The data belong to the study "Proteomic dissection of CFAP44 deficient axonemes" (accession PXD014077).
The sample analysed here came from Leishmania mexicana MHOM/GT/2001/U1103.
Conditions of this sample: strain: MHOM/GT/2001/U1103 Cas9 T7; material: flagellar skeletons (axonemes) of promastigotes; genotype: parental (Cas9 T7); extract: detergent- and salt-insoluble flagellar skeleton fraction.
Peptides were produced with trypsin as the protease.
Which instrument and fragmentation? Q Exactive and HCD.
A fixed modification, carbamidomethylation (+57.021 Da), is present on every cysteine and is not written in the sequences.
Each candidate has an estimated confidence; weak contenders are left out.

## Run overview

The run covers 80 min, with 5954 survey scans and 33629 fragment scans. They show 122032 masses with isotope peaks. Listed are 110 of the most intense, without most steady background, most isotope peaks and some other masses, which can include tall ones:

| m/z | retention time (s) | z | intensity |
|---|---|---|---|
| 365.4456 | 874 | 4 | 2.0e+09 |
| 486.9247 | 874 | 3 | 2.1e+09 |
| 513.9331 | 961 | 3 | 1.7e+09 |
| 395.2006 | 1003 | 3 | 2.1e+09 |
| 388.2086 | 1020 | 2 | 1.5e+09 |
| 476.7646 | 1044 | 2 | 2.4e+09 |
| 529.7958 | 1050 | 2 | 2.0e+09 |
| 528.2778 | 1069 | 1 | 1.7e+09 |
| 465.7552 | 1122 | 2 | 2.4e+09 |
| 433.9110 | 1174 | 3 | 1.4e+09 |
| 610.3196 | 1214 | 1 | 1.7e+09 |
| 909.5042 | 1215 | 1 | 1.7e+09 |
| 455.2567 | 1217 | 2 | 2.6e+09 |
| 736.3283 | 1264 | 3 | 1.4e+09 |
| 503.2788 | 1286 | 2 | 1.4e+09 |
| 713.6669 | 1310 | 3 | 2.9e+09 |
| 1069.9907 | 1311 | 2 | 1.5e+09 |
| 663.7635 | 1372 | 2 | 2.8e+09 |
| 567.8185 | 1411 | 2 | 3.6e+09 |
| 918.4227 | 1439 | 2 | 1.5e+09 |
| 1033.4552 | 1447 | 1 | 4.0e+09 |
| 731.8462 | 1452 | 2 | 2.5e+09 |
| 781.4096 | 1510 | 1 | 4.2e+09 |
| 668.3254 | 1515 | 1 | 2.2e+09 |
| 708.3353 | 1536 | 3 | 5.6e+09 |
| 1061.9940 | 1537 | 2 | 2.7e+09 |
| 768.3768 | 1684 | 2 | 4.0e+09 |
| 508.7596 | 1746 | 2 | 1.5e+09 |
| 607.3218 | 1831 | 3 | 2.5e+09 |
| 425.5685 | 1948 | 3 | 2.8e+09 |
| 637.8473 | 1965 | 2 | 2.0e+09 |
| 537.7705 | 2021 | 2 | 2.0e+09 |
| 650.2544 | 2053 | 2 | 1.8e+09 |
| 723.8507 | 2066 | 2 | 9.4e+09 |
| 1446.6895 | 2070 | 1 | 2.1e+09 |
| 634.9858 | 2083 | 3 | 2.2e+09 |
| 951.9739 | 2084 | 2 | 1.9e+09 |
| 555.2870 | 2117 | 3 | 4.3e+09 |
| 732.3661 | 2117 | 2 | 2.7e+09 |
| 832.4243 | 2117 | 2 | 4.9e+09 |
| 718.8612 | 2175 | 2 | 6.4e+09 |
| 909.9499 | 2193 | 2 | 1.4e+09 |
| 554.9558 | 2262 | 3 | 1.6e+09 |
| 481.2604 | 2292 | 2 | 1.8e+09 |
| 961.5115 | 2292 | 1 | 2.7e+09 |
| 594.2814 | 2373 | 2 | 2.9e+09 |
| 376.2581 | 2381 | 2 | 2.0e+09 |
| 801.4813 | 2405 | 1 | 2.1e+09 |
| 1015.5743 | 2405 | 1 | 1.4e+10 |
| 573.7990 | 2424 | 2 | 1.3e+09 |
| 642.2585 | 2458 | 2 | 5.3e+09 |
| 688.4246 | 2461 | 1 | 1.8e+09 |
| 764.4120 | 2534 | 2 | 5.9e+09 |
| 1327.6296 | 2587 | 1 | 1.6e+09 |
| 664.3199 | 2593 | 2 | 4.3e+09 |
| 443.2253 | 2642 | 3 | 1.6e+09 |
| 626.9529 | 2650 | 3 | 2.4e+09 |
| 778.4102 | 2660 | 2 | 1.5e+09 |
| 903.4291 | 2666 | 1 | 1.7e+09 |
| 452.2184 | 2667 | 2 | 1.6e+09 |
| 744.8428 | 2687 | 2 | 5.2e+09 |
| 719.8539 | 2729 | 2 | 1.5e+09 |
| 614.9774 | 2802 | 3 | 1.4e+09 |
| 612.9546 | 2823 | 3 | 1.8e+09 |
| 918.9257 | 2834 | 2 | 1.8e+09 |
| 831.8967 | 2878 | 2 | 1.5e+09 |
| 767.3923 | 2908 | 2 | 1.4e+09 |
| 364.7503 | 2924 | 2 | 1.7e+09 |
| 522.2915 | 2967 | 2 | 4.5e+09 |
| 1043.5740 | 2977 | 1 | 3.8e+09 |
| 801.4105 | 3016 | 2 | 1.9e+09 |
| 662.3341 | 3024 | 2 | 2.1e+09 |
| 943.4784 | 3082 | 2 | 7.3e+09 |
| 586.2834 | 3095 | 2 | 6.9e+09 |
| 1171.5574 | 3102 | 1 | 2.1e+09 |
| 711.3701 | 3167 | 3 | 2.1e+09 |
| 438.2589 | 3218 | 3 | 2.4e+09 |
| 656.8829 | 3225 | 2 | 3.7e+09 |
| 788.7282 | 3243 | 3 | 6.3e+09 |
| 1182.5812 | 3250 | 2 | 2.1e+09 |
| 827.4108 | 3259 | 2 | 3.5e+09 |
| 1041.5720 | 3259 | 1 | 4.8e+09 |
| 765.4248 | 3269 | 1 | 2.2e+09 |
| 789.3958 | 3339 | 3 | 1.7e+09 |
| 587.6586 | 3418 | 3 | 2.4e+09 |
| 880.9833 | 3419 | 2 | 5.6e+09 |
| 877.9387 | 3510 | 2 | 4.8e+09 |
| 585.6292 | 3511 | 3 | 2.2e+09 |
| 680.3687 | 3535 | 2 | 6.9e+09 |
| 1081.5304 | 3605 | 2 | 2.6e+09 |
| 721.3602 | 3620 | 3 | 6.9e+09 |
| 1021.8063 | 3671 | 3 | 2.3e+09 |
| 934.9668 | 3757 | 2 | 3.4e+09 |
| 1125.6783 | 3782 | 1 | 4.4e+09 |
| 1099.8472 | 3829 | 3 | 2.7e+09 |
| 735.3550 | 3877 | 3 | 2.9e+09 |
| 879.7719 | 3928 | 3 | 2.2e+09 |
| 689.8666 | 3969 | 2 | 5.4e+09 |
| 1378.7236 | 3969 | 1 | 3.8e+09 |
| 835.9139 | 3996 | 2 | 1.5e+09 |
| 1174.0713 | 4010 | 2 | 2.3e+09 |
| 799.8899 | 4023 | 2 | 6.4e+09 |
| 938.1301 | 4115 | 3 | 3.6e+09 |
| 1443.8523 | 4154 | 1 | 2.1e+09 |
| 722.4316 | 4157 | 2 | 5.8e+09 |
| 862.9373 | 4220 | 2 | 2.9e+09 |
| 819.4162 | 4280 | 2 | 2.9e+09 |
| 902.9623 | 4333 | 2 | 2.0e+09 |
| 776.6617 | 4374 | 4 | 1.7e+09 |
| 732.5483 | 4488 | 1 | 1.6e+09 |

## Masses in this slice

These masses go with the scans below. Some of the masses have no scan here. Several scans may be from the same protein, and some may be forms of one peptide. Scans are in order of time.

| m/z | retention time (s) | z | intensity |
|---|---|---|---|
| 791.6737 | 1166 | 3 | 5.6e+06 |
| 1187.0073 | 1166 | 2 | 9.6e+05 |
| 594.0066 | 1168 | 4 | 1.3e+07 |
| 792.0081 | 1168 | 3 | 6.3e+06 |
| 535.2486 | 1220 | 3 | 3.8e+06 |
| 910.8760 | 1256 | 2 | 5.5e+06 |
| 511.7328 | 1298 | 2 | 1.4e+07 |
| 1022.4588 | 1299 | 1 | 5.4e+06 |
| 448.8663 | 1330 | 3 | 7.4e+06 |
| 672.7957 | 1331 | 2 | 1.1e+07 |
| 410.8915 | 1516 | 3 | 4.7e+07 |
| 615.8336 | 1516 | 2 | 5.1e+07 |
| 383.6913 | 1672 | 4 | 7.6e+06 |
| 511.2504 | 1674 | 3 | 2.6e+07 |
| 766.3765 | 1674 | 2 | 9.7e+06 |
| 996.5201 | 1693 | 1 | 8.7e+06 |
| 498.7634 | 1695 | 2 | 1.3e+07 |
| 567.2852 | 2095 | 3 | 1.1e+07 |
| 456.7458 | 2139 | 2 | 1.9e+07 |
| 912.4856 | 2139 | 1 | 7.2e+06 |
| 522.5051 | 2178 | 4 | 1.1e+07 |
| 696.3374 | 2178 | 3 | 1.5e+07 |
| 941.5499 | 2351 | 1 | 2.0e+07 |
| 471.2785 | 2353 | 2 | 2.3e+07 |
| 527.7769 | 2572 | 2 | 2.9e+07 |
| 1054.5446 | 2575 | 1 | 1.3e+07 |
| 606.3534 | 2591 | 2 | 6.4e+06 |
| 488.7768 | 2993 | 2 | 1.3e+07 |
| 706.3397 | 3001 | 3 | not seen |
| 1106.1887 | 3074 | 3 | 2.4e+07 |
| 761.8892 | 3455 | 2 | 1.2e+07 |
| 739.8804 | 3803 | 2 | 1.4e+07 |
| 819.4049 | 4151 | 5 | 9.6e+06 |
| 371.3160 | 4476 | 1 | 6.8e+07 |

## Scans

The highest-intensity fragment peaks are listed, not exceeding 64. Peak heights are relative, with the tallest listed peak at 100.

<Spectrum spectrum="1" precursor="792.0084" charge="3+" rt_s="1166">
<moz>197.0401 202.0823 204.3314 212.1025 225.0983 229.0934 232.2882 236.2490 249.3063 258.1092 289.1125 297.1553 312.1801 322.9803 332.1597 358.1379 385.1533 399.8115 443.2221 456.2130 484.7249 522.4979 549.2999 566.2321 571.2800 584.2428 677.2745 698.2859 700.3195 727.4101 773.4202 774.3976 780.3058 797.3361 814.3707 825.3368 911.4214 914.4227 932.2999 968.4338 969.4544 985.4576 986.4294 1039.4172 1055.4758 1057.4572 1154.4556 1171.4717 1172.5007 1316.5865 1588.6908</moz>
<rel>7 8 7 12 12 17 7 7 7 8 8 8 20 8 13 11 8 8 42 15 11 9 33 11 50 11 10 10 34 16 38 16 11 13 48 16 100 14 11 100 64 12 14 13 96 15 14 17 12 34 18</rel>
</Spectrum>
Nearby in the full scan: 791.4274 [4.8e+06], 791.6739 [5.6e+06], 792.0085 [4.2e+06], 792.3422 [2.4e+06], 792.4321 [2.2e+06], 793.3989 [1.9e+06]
Best candidate: SSNNASSHSNAGGFSGPNEQMHR as its M+1 isotope
Estimated probability: 98%
Labelled peaks: 911.4214 is y7, 968.4338 is y8, 1055.4758 is y9, 571.2800 is y4, 814.3707 is y6, 443.2221 is y3, 1316.5865 is y12, 700.3195 is y5, 312.1801 is y2, 1588.6908 is y15, 1171.4717 is b13, 229.0934 is NN internal, 456.2130 is y7 2+, 1154.4556 is b13-NH3, 1039.4172 is b11-H2O, 797.3361 is y6-NH3, 212.1025 is PN internal, 225.0983 is SH internal, 484.7249 is y8 2+, 202.0823 is SN internal, 289.1125 is b3, 258.1092 is EQ internal, 385.1533 is b4-H2O

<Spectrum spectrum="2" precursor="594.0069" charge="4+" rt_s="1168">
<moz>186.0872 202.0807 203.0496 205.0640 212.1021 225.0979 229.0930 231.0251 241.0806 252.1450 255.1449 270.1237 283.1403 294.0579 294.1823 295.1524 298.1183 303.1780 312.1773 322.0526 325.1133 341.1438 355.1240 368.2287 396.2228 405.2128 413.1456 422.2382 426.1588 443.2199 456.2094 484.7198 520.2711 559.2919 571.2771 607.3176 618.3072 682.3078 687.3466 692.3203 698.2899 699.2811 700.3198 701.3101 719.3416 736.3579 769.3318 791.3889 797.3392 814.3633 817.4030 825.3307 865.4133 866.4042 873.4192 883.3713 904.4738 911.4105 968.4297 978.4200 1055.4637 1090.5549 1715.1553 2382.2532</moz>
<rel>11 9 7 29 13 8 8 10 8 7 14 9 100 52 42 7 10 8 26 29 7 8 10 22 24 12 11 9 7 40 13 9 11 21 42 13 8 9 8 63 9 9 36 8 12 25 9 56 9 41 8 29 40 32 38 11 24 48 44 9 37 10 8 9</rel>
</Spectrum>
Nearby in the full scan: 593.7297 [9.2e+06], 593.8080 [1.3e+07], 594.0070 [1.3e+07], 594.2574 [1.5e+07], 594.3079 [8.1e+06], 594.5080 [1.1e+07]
Best candidate: SSNNASSHSNAGGFSGPNEQMHR
Estimated probability: 90%
Labelled peaks: 911.4105 is y7, 968.4297 is y8, 571.2771 is y4, 814.3633 is y6, 443.2199 is y3, 1055.4637 is y9, 700.3198 is y5, 312.1773 is y2, 456.2094 is y7 2+, 186.0872 is AGG internal, 682.3078 is y5-H2O, 797.3392 is y6-NH3, 484.7198 is y8 2+, 341.1438 is PNE internal, 295.1524 is y2-NH3

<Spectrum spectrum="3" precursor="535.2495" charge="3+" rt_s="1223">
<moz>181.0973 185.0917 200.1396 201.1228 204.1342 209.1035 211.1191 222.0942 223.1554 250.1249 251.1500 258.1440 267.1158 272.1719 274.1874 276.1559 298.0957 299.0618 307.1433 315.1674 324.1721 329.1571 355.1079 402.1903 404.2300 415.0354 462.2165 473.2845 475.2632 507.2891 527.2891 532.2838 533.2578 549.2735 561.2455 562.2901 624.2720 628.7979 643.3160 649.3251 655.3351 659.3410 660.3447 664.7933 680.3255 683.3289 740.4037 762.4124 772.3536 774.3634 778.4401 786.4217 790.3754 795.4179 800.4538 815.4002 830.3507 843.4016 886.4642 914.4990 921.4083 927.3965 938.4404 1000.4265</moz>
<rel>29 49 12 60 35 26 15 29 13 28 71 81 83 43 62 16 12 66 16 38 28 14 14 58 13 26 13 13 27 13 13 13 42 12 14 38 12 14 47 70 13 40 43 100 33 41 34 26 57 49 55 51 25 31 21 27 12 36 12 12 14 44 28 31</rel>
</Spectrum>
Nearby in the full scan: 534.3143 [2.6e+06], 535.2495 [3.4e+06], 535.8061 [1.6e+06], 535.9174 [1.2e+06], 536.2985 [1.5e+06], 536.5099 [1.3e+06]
Best candidate: GGMRPPSMADRGDEK
Estimated probability: 90%
Labelled peaks: 664.7933 is b13 2+, 258.1440 is y2-H2O, 402.1903 is b4, 772.3536 is y7-H2O, 683.3289 is b7, 1000.4265 is b10, 250.1249 is b5 2+, 790.3754 is y7, 276.1559 is y2, 329.1571 is DRG internal, 921.4083 is y8, 655.3351 is a7
Another precursor seems to contribute: RSPSSQEAISSATAGR [z=3] - 475.2632 is y5, 562.2901 is y6, 643.3160 is b6, 649.3251 is y7, 762.4124 is y8

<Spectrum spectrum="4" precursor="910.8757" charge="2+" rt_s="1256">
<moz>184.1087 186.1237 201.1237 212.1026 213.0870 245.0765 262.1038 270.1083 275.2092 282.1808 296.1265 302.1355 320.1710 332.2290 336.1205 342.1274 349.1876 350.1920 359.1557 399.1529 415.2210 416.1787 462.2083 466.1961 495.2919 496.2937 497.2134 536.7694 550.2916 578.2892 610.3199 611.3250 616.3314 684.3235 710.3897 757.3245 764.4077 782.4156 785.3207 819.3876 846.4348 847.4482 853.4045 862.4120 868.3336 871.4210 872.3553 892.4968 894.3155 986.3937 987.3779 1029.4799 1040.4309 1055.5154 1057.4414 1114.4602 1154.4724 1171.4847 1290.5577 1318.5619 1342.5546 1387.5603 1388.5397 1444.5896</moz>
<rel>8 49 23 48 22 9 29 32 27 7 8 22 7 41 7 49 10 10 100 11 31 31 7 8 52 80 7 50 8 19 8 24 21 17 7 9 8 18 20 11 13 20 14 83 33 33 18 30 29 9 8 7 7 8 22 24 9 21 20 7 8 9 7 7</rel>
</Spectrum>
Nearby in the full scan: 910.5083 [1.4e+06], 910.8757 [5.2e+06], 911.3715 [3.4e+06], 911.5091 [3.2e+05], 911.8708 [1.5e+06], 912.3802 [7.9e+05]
Relative to scan 2, this peptide measures about 552.26 Da lighter. Shifted by that mass: that scan's y6 to 262.1038 (y2 here), y7 to 359.1557 (y3 here), y8 to 416.1787 (y4 here).
Best candidate: SSNNASSHSNAGGFSGPNE
Estimated probability: 99%
Labelled peaks: 359.1557 is y3, 342.1274 is y3-NH3, 416.1787 is y4, 262.1038 is y2, 1114.4602 is b12, 1057.4414 is b11, 1171.4847 is b13, 785.3207 is b8, 1290.5577 is a14, 872.3553 is b9, 399.1529 is y4-NH3, 1387.5603 is b15-H2O, 986.3937 is b10, 1154.4724 is b13-NH3, 245.0765 is y2-NH3, 757.3245 is a8, 1318.5619 is b14, 1444.5896 is b16-H2O, 1388.5397 is b15-NH3

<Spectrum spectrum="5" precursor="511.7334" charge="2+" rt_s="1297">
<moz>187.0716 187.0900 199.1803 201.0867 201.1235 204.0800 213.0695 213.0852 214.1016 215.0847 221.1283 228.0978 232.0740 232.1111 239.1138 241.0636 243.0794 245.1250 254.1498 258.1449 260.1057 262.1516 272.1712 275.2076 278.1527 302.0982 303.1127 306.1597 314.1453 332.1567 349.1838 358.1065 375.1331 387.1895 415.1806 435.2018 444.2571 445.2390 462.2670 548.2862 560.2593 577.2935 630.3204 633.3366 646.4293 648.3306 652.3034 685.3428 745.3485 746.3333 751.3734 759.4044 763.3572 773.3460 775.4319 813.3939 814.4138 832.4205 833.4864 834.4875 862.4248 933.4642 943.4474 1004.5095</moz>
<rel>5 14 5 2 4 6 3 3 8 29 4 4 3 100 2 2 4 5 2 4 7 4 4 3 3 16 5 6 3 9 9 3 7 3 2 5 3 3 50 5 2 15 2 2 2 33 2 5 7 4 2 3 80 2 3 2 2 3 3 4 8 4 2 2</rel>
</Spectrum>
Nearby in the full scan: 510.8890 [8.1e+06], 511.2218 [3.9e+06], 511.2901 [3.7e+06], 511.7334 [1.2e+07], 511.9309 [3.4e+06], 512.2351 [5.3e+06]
Best candidate: CVDADLSSR
Estimated probability: 99%
Labelled peaks: 232.1111 is a2, 763.3572 is y7, 462.2670 is y4, 648.3306 is y6, 302.0982 is DAD internal, 577.2935 is y5, 332.1567 is y3-NH3, 349.1838 is y3, 862.4248 is y8, 260.1057 is b2, 745.3485 is y7-H2O, 375.1331 is b3, 245.1250 is y2-NH3, 187.0716 is DA internal, 746.3333 is y7-NH3, 262.1516 is y2, 201.1235 is LS internal, 445.2390 is y4-NH3, 444.2571 is y4-H2O, 387.1895 is ADLS internal, 630.3204 is y6-H2O, 415.1806 is DADL internal

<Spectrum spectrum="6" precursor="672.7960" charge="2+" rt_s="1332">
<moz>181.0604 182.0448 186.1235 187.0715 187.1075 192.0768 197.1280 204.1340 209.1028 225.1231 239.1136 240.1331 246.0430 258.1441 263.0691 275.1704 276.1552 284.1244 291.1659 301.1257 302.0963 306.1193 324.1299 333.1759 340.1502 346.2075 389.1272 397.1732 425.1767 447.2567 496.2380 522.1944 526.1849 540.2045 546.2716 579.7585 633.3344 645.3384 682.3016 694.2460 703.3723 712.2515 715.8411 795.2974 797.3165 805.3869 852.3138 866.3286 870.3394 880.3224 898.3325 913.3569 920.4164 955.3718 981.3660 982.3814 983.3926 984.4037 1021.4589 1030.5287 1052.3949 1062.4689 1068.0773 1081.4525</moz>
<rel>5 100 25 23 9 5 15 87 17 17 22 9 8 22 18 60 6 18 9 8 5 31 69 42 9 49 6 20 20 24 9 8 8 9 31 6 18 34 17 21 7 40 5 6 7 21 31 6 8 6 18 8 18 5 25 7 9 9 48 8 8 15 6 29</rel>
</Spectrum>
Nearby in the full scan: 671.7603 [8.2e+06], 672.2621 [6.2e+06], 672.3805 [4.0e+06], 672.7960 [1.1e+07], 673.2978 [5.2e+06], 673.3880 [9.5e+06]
Best candidate: DAHTDGDWTAAGK
Estimated probability: 99%
Labelled peaks: 204.1340 is y2, 324.1299 is b3, 275.1704 is y3, 346.2075 is y4, 1021.4589 is y10, 712.2515 is b7, 306.1193 is b3-H2O, 981.3660 is b9-H2O, 186.1235 is y2-H2O, 447.2567 is y5, 187.0715 is b2, 258.1441 is y3-NH3, 239.1136 is HT internal, 805.3869 is y8, 694.2460 is b7-H2O, 425.1767 is b4, 920.4164 is y9, 898.3325 is b8, 633.3344 is y6, 209.1028 is AH internal, 187.1075 is y2-NH3, 540.2045 is b5, 1052.3949 is b10-H2O, 522.1944 is b5-H2O, 870.3394 is a8, 389.1272 is TDGD internal, 880.3224 is b8-H2O, 579.7585 is y11 2+

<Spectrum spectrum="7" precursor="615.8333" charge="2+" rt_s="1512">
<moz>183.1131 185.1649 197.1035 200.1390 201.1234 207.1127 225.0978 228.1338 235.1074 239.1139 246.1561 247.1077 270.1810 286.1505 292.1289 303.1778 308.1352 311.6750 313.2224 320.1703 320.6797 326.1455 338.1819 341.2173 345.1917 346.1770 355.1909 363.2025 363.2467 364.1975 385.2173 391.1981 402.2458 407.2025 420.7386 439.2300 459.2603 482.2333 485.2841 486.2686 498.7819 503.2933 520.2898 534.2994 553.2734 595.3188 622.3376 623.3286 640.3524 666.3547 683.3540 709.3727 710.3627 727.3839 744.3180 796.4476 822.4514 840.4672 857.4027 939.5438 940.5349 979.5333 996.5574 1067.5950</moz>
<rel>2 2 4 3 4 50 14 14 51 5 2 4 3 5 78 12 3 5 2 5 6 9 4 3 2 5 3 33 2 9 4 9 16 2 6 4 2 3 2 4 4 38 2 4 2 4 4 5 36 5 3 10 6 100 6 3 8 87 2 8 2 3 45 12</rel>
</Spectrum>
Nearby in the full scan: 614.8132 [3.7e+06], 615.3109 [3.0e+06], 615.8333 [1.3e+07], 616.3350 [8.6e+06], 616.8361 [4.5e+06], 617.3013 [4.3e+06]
Best candidate: YAGVISHTVGAR
Estimated probability: 99%
Labelled peaks: 727.3839 is y7, 840.4672 is y8, 292.1289 is b3, 235.1074 is b2, 207.1127 is a2, 996.5574 is y10, 503.2933 is y5, 640.3524 is y6, 363.2025 is a4, 402.2458 is y4, 225.0978 is SH internal, 228.1338 is AGV internal, 1067.5950 is y11, 303.1778 is y3, 709.3727 is y7-H2O, 391.1981 is b4, 364.1975 is y7 2+, 326.1455 is SHT internal, 939.5438 is y9, 822.4514 is y8-H2O, 420.7386 is y8 2+, 710.3627 is b7-H2O, 320.6797 is y6 2+, 239.1139 is HT internal, 320.1703 is ISH-H2O internal, 286.1505 is y3-NH3, 311.6750 is y6-H2O 2+, 623.3286 is y6-NH3, 486.2686 is b5-H2O, 201.1234 is IS internal, 439.2300 is ISHT internal, 197.1035 is SH-CO internal, 338.1819 is ISH internal, 622.3376 is y6-H2O, 534.2994 is y11 2+, 498.7819 is y10 2+, 385.2173 is y4-NH3, 308.1352 is SHT-H2O internal, 341.2173 is AGVI internal, 355.1909 is y7-H2O 2+, 979.5333 is y10-NH3, 270.1810 is GVI internal, 183.1131 is IS-H2O internal, 485.2841 is y5-H2O, 246.1561 is y2

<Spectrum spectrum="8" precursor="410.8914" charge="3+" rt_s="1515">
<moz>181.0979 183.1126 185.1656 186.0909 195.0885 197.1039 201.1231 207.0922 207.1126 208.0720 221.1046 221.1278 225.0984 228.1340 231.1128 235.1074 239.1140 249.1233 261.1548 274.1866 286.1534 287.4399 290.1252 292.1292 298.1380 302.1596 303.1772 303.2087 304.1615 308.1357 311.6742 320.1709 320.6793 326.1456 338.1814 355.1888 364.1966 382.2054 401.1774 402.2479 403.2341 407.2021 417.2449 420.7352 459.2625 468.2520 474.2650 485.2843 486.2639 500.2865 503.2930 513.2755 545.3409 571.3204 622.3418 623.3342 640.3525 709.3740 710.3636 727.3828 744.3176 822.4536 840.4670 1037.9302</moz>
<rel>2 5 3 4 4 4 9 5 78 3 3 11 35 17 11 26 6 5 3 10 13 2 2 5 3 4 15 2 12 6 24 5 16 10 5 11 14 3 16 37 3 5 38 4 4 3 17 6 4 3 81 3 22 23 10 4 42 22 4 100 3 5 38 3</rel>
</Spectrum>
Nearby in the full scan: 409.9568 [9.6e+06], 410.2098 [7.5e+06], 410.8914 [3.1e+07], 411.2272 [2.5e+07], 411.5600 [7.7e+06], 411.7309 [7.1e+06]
The same neutral mass as scan 7, at another charge and at about the same time. Shared peaks include that scan's y4, y5, y6, y6 2+, y7, y7 2+, y8 and y8 2+.
Best candidate: YAGVISHTVGAR
Estimated probability: 99%
Labelled peaks: 727.3828 is y7, 503.2930 is y5, 207.1126 is a2, 640.3525 is y6, 840.4670 is y8, 402.2479 is y4, 225.0984 is SH internal, 235.1074 is b2, 311.6742 is y6-H2O 2+, 709.3740 is y7-H2O, 228.1340 is AGV internal, 320.6793 is y6 2+, 303.1772 is y3, 364.1966 is y7 2+, 286.1534 is y3-NH3, 355.1888 is y7-H2O 2+, 326.1456 is SHT internal, 622.3418 is y6-H2O, 201.1231 is IS internal, 239.1140 is HT internal, 485.2843 is y5-H2O, 308.1357 is SHT-H2O internal, 183.1126 is IS-H2O internal, 292.1292 is b3, 822.4536 is y8-H2O, 338.1814 is ISH internal, 320.1709 is ISH-H2O internal, 420.7352 is y8 2+, 197.1039 is SH-CO internal, 710.3636 is b7-H2O, 221.1046 is HT-H2O internal

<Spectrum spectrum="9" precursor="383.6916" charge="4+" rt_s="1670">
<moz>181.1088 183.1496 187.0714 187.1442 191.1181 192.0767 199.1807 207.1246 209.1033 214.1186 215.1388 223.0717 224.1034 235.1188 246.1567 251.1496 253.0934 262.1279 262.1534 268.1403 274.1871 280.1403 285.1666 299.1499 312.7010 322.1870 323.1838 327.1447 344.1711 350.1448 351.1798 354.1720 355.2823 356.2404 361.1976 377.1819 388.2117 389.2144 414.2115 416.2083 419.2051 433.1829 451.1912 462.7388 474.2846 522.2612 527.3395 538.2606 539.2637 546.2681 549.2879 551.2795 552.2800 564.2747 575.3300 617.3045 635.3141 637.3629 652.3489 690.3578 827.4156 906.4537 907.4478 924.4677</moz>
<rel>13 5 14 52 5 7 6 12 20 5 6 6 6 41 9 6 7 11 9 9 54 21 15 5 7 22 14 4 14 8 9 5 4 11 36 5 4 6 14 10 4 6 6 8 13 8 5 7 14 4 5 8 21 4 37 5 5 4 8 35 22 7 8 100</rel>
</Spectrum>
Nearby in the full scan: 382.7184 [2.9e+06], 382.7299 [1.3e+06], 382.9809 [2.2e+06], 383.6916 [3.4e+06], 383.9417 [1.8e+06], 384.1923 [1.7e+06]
Best candidate: DAAAAAHPHDTIWR
Estimated probability: 99%
Labelled peaks: 924.4677 is y7, 575.3300 is y4, 361.1976 is y2, 690.3578 is y5, 827.4156 is y6, 280.1403 is AAH internal, 414.2115 is y6 2+, 187.0714 is b2, 344.1711 is y2-NH3, 474.2846 is y3, 351.1798 is AAAH internal, 350.1448 is PHD internal, 522.2612 is y8-H2O 2+, 462.7388 is y7 2+, 907.4478 is y7-NH3, 906.4537 is y7-H2O, 451.1912 is PHDT internal, 214.1186 is AAA internal, 564.2747 is PHDTI internal

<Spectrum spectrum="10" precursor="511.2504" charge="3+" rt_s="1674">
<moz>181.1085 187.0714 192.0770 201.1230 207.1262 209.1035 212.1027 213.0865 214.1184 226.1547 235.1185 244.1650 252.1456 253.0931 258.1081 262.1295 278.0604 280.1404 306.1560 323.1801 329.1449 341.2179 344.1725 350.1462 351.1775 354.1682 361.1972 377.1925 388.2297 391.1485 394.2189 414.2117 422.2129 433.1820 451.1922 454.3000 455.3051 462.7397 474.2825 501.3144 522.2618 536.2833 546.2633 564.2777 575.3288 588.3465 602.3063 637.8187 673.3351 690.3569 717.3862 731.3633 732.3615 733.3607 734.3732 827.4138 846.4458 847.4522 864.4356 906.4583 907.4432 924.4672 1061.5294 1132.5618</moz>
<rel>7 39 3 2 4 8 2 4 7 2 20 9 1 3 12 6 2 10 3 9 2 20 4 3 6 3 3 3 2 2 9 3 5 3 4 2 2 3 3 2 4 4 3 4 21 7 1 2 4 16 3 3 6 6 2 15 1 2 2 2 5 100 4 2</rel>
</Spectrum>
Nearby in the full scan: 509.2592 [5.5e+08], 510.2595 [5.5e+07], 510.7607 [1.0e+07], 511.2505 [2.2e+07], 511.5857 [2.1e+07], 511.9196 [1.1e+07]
The same neutral mass as scan 9, at another charge and at about the same time. The peaks in common include scan 9's y2, y3, y4, y5, y6, y6 2+, y7 and y7 2+.
Best candidate: DAAAAAHPHDTIWR
Estimated probability: 99%
Labelled peaks: 924.4672 is y7, 187.0714 is b2, 575.3288 is y4, 235.1185 is HP internal, 690.3569 is y5, 827.4138 is y6, 258.1081 is b3, 280.1404 is AAH internal, 209.1035 is AH internal, 181.1085 is AH-CO internal, 214.1184 is AAA internal, 351.1775 is AAAH internal, 907.4432 is y7-NH3, 1061.5294 is y8, 522.2618 is y8-H2O 2+, 344.1725 is y2-NH3, 451.1922 is PHDT internal, 564.2777 is PHDTI internal, 673.3351 is y12 2+, 462.7397 is y7 2+, 350.1462 is PHD internal, 414.2117 is y6 2+, 361.1972 is y2, 377.1925 is AAHP internal, 253.0931 is HD internal, 306.1560 is AHP internal, 474.2825 is y3, 329.1449 is b4, 637.8187 is y11 2+, 906.4583 is y7-H2O, 1132.5618 is y9, 602.3063 is y10 2+

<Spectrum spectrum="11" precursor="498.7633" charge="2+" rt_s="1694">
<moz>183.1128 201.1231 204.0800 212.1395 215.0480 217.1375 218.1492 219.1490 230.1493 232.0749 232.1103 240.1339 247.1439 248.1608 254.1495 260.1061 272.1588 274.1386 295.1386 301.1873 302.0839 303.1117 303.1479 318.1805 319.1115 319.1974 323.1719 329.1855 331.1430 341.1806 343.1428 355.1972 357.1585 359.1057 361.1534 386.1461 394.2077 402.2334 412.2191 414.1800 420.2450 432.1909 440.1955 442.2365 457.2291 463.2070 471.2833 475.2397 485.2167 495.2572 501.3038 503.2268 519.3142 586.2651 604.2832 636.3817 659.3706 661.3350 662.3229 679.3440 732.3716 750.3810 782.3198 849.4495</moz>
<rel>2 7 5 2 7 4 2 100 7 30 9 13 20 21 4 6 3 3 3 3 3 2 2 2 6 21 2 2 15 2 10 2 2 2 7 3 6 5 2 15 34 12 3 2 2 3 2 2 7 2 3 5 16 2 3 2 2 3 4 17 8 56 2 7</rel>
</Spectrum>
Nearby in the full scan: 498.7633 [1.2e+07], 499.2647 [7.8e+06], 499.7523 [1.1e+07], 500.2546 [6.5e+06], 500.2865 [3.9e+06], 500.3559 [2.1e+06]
Best candidate: FVACVTATK
Estimated probability: 99%
Labelled peaks: 219.1490 is a2, 750.3810 is y7, 420.2450 is y4, 232.0749 is AC internal, 319.1974 is y3, 248.1608 is y2, 247.1439 is b2, 679.3440 is y6, 519.3142 is y5, 331.1430 is VAC internal, 432.1909 is ACVT internal, 343.1428 is CVT-H2O internal, 232.1103 is CV-CO internal, 732.3716 is y7-H2O, 361.1534 is CVT internal, 201.1231 is VT internal, 849.4495 is y8, 230.1493 is y2-H2O, 260.1061 is CV internal, 402.2334 is y4-H2O, 204.0800 is AC-CO internal, 254.1495 is VTA-H2O internal, 662.3229 is y6-NH3, 301.1873 is y3-H2O, 274.1386 is TAT internal, 661.3350 is y6-H2O, 501.3038 is y5-H2O, 272.1588 is VTA internal, 183.1128 is VT-H2O internal, 318.1805 is b3

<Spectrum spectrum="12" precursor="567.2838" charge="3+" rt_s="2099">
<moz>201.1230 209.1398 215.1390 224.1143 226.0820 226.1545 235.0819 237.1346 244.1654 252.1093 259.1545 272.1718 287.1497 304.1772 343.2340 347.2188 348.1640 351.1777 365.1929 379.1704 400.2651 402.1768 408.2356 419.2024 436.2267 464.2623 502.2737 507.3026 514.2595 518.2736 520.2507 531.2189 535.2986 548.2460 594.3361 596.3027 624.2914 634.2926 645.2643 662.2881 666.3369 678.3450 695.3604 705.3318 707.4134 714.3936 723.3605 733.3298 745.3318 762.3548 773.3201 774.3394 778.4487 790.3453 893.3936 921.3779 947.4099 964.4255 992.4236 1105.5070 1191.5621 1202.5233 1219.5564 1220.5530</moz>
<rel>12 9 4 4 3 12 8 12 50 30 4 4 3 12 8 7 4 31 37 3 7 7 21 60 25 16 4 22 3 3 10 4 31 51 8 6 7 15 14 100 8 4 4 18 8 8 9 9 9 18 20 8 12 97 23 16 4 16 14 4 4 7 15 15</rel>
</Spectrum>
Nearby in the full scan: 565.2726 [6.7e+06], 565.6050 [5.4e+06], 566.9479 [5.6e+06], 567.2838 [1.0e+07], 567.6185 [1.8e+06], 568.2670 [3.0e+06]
Best candidate: RFDENAGMALNHVPK as its M+1 isotope
Estimated probability: 99%
Labelled peaks: 662.2881 is b5, 790.3453 is b7, 419.2024 is b3, 548.2460 is b4, 244.1654 is y2, 365.1929 is LNH internal, 351.1777 is NHV internal, 252.1093 is NH internal, 436.2267 is ALNH internal, 893.3936 is a8, 773.3201 is b7-NH3, 762.3548 is a7, 705.3318 is a6, 921.3779 is b8, 464.2623 is LNHV internal, 964.4255 is a9, 1220.5530 is b11 M+1, 634.2926 is a5, 1219.5564 is b11, 992.4236 is b9, 645.2643 is b5-NH3, 226.1545 is y2-H2O, 304.1772 is b2, 237.1346 is HV internal, 778.4487 is y7, 520.2507 is a4, 733.3298 is b6, 209.1398 is HV-CO internal, 707.4134 is y6, 594.3361 is y5, 343.2340 is y3, 402.1768 is b3-NH3, 1202.5233 is b11-NH3, 1105.5070 is b10, 531.2189 is b4-NH3, 224.1143 is NH-CO internal, 1191.5621 is a11, 287.1497 is b2-NH3

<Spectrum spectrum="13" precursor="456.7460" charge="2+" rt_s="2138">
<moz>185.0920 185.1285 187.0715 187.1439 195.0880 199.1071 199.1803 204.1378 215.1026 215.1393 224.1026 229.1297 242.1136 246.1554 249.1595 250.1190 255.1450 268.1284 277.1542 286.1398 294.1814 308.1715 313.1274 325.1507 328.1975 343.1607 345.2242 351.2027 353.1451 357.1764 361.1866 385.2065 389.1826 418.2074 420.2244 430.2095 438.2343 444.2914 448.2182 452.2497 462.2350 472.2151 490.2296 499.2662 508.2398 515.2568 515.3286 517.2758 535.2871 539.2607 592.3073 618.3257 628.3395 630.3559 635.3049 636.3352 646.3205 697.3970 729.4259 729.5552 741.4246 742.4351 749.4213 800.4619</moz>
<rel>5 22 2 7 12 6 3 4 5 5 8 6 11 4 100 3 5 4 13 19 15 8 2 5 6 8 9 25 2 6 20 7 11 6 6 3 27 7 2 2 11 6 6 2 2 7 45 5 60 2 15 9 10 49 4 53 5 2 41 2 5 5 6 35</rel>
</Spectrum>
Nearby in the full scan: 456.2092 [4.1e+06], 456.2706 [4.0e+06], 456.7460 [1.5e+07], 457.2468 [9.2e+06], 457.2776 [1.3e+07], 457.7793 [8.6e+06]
Best candidate: YITPSGFK
Estimated probability: 99%
Labelled peaks: 249.1595 is a2, 535.2871 is y5, 636.3352 is y6, 438.2343 is y4, 351.2027 is y3, 286.1398 is TPS internal, 294.1814 is y2, 277.1542 is b2, 389.1826 is PSGF internal, 242.1136 is PSG internal, 618.3257 is y6-H2O, 343.1607 is TPSG internal, 224.1026 is PSG-H2O internal, 420.2244 is y4-H2O, 749.4213 is y7, 517.2758 is y5-H2O, 268.1284 is TPS-H2O internal

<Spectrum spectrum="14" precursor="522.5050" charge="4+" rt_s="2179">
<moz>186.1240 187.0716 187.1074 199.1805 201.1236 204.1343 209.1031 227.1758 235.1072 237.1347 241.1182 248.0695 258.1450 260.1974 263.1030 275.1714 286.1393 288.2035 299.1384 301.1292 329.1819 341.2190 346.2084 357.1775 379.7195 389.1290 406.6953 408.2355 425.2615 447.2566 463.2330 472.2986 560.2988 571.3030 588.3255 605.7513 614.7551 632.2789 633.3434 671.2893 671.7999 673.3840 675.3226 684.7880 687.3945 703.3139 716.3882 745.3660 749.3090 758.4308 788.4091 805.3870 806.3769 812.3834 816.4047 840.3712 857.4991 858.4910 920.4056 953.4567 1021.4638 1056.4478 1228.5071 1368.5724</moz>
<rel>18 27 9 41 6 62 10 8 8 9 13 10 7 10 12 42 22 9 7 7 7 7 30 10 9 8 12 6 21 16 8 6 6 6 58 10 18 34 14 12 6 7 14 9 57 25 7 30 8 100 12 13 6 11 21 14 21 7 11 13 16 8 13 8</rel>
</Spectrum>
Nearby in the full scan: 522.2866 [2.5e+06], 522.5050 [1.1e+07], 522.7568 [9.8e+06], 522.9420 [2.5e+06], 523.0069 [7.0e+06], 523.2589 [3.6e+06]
Relative to scan 6, this peptide measures about 742.41 Da heavier. Shared peaks include that scan's y2, y3, y4, y5, y8, y9 and y10.
Best candidate: ILSCIRDAHTDGDWTAAGK
Estimated probability: 99%
Labelled peaks: 204.1343 is y2, 275.1714 is y3, 199.1805 is a2, 346.2084 is y4, 186.1240 is y2-H2O, 1021.4638 is y10, 447.2566 is y5, 805.3870 is y8, 920.4056 is y9, 187.1074 is y2-NH3, 227.1758 is b2, 389.1290 is TDGD internal, 258.1450 is y3-NH3, 329.1819 is y4-NH3

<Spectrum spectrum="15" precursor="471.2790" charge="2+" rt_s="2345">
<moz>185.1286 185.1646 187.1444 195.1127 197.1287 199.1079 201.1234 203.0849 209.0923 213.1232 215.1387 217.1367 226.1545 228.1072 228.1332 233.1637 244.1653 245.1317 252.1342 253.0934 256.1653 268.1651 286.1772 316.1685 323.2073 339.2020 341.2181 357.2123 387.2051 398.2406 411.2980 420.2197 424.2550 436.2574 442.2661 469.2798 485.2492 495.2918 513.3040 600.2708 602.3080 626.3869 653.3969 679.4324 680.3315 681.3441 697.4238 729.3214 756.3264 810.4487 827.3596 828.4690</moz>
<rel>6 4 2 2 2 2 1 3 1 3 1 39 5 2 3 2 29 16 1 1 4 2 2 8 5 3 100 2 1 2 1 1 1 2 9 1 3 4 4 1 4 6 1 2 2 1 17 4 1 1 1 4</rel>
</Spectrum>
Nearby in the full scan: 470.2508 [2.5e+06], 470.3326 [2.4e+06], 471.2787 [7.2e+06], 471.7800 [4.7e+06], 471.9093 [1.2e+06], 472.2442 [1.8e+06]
Best candidate: LMALATPPK
Estimated probability: 99%
Labelled peaks: 341.2181 is y3, 217.1367 is a2, 244.1653 is y2, 697.4238 is y7, 245.1317 is b2, 442.2661 is y4, 316.1685 is b3, 185.1286 is AL internal, 626.3869 is y6, 323.2073 is y3-H2O, 226.1545 is y2-H2O, 828.4690 is y8, 256.1653 is ALA internal, 513.3040 is y5, 495.2918 is y5-H2O, 213.1232 is y4-NH3 2+, 203.0849 is MA internal, 199.1079 is TP internal, 357.2123 is ALAT internal, 195.1127 is PP internal, 268.1651 is LAT-H2O internal, 286.1772 is LAT internal, 424.2550 is y4-H2O, 810.4487 is y8-H2O, 387.2051 is MALA internal

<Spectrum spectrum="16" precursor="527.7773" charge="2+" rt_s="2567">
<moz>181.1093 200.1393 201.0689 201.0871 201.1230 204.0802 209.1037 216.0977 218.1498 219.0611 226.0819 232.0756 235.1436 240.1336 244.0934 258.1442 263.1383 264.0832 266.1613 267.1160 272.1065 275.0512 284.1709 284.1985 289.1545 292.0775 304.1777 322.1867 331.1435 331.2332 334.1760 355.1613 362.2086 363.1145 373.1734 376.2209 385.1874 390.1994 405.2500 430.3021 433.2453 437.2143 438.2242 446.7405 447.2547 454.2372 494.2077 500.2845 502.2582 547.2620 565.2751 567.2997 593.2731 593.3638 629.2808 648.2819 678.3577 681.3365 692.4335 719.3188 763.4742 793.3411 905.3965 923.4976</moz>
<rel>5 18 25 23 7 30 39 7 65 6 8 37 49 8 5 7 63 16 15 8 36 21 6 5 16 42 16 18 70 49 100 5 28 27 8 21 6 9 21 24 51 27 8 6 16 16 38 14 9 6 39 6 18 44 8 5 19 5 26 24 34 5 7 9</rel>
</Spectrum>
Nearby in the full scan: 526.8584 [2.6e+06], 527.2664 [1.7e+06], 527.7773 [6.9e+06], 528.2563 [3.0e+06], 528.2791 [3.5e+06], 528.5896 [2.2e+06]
Best candidate: MCAVYVIAK
Estimated probability: 99%
Labelled peaks: 334.1760 is AVY internal, 331.1435 is CAV internal, 218.1498 is y2, 433.2453 is AVYV internal, 331.2332 is y3, 593.3638 is y5, 292.0775 is b2, 494.2077 is CAVY internal, 763.4742 is y7, 362.2086 is VYV internal, 363.1145 is b3, 692.4335 is y6, 430.3021 is y4, 376.2209 is YVI internal, 200.1393 is y2-H2O, 264.0832 is a2, 923.4976 is y8, 201.1230 is y2-NH3, 284.1985 is VIA internal

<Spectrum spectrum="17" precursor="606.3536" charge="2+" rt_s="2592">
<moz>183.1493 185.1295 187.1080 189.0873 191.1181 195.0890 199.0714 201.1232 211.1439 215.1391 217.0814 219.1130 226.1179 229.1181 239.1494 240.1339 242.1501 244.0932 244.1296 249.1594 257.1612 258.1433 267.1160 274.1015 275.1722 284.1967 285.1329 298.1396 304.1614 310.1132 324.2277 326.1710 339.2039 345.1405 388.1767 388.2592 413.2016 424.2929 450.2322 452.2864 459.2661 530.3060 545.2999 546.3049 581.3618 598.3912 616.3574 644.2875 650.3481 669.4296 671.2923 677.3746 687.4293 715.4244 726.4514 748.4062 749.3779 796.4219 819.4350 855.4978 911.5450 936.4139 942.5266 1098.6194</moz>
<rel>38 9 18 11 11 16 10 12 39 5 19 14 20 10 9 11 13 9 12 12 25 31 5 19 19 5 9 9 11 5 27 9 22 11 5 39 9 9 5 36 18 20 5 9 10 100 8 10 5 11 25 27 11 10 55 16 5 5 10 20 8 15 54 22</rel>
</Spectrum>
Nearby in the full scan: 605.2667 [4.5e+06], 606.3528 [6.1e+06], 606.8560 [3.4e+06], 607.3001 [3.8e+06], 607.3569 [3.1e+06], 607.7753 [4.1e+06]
Best candidate: IGVSEGAPLLQK
Estimated probability: 99%
Labelled peaks: 598.3912 is y5, 726.4514 is y7, 942.5266 is y9, 388.2592 is y3, 452.2864 is PLLQ internal, 258.1433 is y2-NH3, 324.2277 is PLL internal, 257.1612 is y2-H2O, 1098.6194 is y11, 339.2039 is b4-H2O, 226.1179 is GAP internal, 855.4978 is y8, 274.1015 is SEG internal, 275.1722 is y2, 244.1296 is GVS internal, 345.1405 is SEGA internal, 669.4296 is y6, 581.3618 is y5-NH3

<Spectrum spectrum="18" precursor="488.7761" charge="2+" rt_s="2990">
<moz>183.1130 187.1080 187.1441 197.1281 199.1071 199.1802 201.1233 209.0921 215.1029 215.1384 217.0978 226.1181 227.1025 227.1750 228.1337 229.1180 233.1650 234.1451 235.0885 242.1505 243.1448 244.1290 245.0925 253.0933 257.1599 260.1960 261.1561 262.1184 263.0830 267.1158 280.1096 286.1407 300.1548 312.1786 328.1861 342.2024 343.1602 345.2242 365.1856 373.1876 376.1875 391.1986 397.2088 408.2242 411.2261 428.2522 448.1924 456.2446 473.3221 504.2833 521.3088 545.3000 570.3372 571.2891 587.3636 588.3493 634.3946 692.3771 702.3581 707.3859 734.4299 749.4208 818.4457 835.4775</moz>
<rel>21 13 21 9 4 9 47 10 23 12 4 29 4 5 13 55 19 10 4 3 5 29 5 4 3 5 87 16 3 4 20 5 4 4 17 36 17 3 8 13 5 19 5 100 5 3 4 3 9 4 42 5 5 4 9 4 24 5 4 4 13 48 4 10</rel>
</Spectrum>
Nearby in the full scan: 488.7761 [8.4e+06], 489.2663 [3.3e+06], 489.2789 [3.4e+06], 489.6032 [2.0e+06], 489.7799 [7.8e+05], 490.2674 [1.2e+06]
Best candidate: GAVDIIFNK
Estimated probability: 99%
Labelled peaks: 408.2242 is y3, 261.1561 is y2, 229.1180 is DI internal, 749.4208 is y6, 201.1233 is DI-CO internal, 521.3088 is y4, 342.2024 is DII internal, 244.1290 is y2-NH3, 634.3946 is y5, 215.1029 is VD internal, 391.1986 is y3-NH3, 328.1861 is VDI internal, 343.1602 is b4, 262.1184 is FN internal, 228.1337 is b3, 187.1080 is VD-CO internal, 199.1802 is II-CO internal, 227.1750 is II internal, 286.1407 is AVD internal, 243.1448 is y2-H2O, 504.2833 is y4-NH3, 456.2446 is b5, 428.2522 is a5

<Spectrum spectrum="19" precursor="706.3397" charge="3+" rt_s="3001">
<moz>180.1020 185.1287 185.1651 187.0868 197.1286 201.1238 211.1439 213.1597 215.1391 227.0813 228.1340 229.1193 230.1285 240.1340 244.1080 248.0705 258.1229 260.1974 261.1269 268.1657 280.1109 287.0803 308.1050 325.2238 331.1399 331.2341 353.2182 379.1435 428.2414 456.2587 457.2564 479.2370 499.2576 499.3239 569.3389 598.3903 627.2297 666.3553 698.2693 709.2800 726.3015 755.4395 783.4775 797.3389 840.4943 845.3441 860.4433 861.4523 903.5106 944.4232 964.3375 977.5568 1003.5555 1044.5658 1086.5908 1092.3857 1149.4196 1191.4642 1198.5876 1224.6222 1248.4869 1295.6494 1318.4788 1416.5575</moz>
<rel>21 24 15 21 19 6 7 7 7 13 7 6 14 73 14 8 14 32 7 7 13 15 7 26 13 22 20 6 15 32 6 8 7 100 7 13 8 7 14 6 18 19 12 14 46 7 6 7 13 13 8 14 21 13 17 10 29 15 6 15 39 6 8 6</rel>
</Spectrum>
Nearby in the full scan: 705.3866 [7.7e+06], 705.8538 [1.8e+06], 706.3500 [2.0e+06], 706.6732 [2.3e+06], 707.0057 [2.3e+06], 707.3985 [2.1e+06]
Best candidate: LAWGSCFASCHGGQVPAAIK
Estimated probability: 99%
Labelled peaks: 499.3239 is y5, 240.1340 is PAA internal, 840.4943 is y9, 260.1974 is y2, 185.1287 is b2, 331.2341 is y3, 353.2182 is PAAI internal, 1224.6222 is y12, 977.5568 is y10, 331.1399 is WGS internal, 598.3903 is y6, 783.4775 is y8, 268.1657 is VPA internal, 1295.6494 is y13, 379.1435 is CFA internal

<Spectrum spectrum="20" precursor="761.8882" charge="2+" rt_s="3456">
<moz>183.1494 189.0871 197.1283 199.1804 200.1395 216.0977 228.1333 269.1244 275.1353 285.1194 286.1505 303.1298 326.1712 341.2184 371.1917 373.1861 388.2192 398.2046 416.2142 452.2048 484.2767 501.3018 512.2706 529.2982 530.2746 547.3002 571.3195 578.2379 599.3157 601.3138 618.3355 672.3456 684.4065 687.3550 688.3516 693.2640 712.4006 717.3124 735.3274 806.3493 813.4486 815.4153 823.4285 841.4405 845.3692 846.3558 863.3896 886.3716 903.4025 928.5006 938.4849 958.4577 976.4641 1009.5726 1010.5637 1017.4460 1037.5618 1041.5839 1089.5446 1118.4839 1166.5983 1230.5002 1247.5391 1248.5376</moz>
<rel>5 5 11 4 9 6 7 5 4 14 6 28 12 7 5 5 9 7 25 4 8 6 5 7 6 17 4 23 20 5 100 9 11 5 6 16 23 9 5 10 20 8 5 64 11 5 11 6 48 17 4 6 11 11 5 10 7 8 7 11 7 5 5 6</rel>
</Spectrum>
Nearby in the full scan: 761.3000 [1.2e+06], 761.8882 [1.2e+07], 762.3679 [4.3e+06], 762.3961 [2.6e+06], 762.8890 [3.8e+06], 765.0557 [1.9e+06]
Best candidate: none found

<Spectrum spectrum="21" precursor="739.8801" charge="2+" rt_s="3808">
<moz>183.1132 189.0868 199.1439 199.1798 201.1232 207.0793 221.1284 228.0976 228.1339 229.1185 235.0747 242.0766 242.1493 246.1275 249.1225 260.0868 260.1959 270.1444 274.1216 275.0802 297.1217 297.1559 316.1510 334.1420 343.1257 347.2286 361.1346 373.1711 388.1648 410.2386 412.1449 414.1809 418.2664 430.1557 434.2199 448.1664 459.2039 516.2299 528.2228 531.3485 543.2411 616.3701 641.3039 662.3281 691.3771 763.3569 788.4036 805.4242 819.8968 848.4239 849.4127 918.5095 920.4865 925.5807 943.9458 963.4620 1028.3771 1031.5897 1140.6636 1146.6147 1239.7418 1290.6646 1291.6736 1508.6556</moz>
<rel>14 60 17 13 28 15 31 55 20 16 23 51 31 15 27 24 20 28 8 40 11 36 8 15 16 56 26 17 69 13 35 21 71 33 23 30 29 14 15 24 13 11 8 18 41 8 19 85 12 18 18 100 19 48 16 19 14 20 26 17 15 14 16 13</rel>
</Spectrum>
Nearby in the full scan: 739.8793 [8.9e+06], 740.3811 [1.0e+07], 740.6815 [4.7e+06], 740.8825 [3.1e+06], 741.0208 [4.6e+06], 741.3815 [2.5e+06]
Best candidate: STGSDILNCIASIK
Estimated probability: 99%
Labelled peaks: 918.5095 is y8, 805.4242 is y7, 418.2664 is y4, 388.1648 is LNC internal, 189.0868 is b2, 347.2286 is y3, 228.0976 is b3-H2O, 242.0766 is GSD-H2O internal, 691.3771 is y6, 430.1557 is b5-H2O, 448.1664 is b5, 459.2039 is NCIA internal, 361.1346 is TGSD internal, 531.3485 is y5, 260.0868 is GSD internal, 1031.5897 is y9, 260.1959 is y2, 788.4036 is y7-NH3, 1146.6147 is y10, 373.1711 is GSDI internal, 1291.6736 is y12 M+1, 1290.6646 is y12, 543.2411 is b6-H2O, 316.1510 is SDI internal

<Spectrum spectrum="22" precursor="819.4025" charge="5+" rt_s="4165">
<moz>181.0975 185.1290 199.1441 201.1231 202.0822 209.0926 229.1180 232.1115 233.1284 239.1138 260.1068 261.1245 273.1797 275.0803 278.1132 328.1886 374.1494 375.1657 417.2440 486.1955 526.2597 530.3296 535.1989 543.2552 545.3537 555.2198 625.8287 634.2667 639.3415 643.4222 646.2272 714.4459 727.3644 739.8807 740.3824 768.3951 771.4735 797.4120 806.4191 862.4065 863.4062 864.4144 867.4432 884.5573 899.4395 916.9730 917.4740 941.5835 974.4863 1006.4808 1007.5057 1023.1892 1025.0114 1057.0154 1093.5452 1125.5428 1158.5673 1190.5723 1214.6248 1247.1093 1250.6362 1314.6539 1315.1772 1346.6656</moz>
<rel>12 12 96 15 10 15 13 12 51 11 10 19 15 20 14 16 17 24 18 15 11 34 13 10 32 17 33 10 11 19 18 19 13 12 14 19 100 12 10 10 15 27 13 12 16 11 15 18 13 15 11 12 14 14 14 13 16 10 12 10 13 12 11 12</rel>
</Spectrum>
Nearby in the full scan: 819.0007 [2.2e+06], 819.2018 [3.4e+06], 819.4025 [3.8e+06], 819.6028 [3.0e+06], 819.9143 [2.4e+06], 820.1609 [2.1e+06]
Best candidate: unassigned

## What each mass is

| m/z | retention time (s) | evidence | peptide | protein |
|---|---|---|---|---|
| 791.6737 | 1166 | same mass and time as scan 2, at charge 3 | SSNNASSHSNAGGFSGPNEQMHR | MIF4G domain-containing protein (E9AU41) |
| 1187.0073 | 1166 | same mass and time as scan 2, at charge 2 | SSNNASSHSNAGGFSGPNEQMHR | MIF4G domain-containing protein (E9AU41) |
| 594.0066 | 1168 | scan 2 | SSNNASSHSNAGGFSGPNEQMHR | MIF4G domain-containing protein (E9AU41) |
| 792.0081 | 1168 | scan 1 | SSNNASSHSNAGGFSGPNEQMHR as its M+1 isotope | MIF4G domain-containing protein (E9AU41) |
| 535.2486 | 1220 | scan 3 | GGMRPPSMADRGDEK | MIF4G domain-containing protein (E9AU41) |
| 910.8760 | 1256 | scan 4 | SSNNASSHSNAGGFSGPNE | MIF4G domain-containing protein (E9AU41) |
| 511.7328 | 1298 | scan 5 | CVDADLSSR | MIF4G domain-containing protein (E9AU41) |
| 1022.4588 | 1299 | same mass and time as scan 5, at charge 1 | CVDADLSSR | MIF4G domain-containing protein (E9AU41) |
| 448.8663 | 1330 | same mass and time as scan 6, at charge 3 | DAHTDGDWTAAGK | MIF4G domain-containing protein (E9AU41) |
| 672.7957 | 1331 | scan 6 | DAHTDGDWTAAGK | MIF4G domain-containing protein (E9AU41) |
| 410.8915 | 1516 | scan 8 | YAGVISHTVGAR | 60S ribosomal protein L32 (E9B683) |
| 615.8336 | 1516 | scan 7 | YAGVISHTVGAR | 60S ribosomal protein L32 (E9B683) |
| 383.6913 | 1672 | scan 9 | DAAAAAHPHDTIWR | MIF4G domain-containing protein (E9AU41) |
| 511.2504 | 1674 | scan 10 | DAAAAAHPHDTIWR | MIF4G domain-containing protein (E9AU41) |
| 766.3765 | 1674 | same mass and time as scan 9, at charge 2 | DAAAAAHPHDTIWR | MIF4G domain-containing protein (E9AU41) |
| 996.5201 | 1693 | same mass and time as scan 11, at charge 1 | FVACVTATK | MIF4G domain-containing protein (E9AU41) |
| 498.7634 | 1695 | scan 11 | FVACVTATK | MIF4G domain-containing protein (E9AU41) |
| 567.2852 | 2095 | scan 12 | RFDENAGMALNHVPK as its M+1 isotope | MIF4G domain-containing protein (E9AU41) |
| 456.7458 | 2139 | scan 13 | YITPSGFK | 60S ribosomal protein L32 (E9B683) |
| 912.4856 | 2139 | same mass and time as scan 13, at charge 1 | YITPSGFK | 60S ribosomal protein L32 (E9B683) |
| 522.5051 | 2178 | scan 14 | ILSCIRDAHTDGDWTAAGK | MIF4G domain-containing protein (E9AU41) |
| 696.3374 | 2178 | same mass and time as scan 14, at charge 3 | ILSCIRDAHTDGDWTAAGK | MIF4G domain-containing protein (E9AU41) |
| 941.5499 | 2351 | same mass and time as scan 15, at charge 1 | LMALATPPK | MIF4G domain-containing protein (E9AU41) |
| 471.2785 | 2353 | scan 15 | LMALATPPK | MIF4G domain-containing protein (E9AU41) |
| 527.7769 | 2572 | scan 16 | MCAVYVIAK | MIF4G domain-containing protein (E9AU41) |
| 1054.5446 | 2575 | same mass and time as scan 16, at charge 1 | MCAVYVIAK | MIF4G domain-containing protein (E9AU41) |
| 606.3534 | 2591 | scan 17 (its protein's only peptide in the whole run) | IGVSEGAPLLQK | Galactose oxidase, central domain family protein (E9AW66) (rests on one peptide) |
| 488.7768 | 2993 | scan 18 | GAVDIIFNK | MIF4G domain-containing protein (E9AU41) |
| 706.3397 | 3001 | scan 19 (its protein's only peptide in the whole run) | LAWGSCFASCHGGQVPAAIK | Uncharacterized protein (E9AV43) (rests on one peptide) |
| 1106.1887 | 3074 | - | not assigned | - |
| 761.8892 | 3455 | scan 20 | not assigned | - |
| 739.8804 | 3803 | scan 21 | STGSDILNCIASIK | MIF4G domain-containing protein (E9AU41) |
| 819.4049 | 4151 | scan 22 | not assigned | - |
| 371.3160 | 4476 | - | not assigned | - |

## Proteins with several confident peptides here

- Scans 1, 2, 3, 4, 5, 6, 9, 10, 11, 12, 14, 15, 16, 18 and 21: 13 peptides of MIF4G domain-containing protein (LMXM_36_6060, E9AU41). These scans cover residues 120-128, 279-307, 368-390, 429-443, 517-553, 569-577, 632-640 and 697-710 of its 765 residues.
- Scans 7, 8 and 13: 2 peptides of 60S ribosomal protein L32 (LMXM_34_2050, E9B683). These scans cover residues 66-73 and 93-104 of its 133 residues.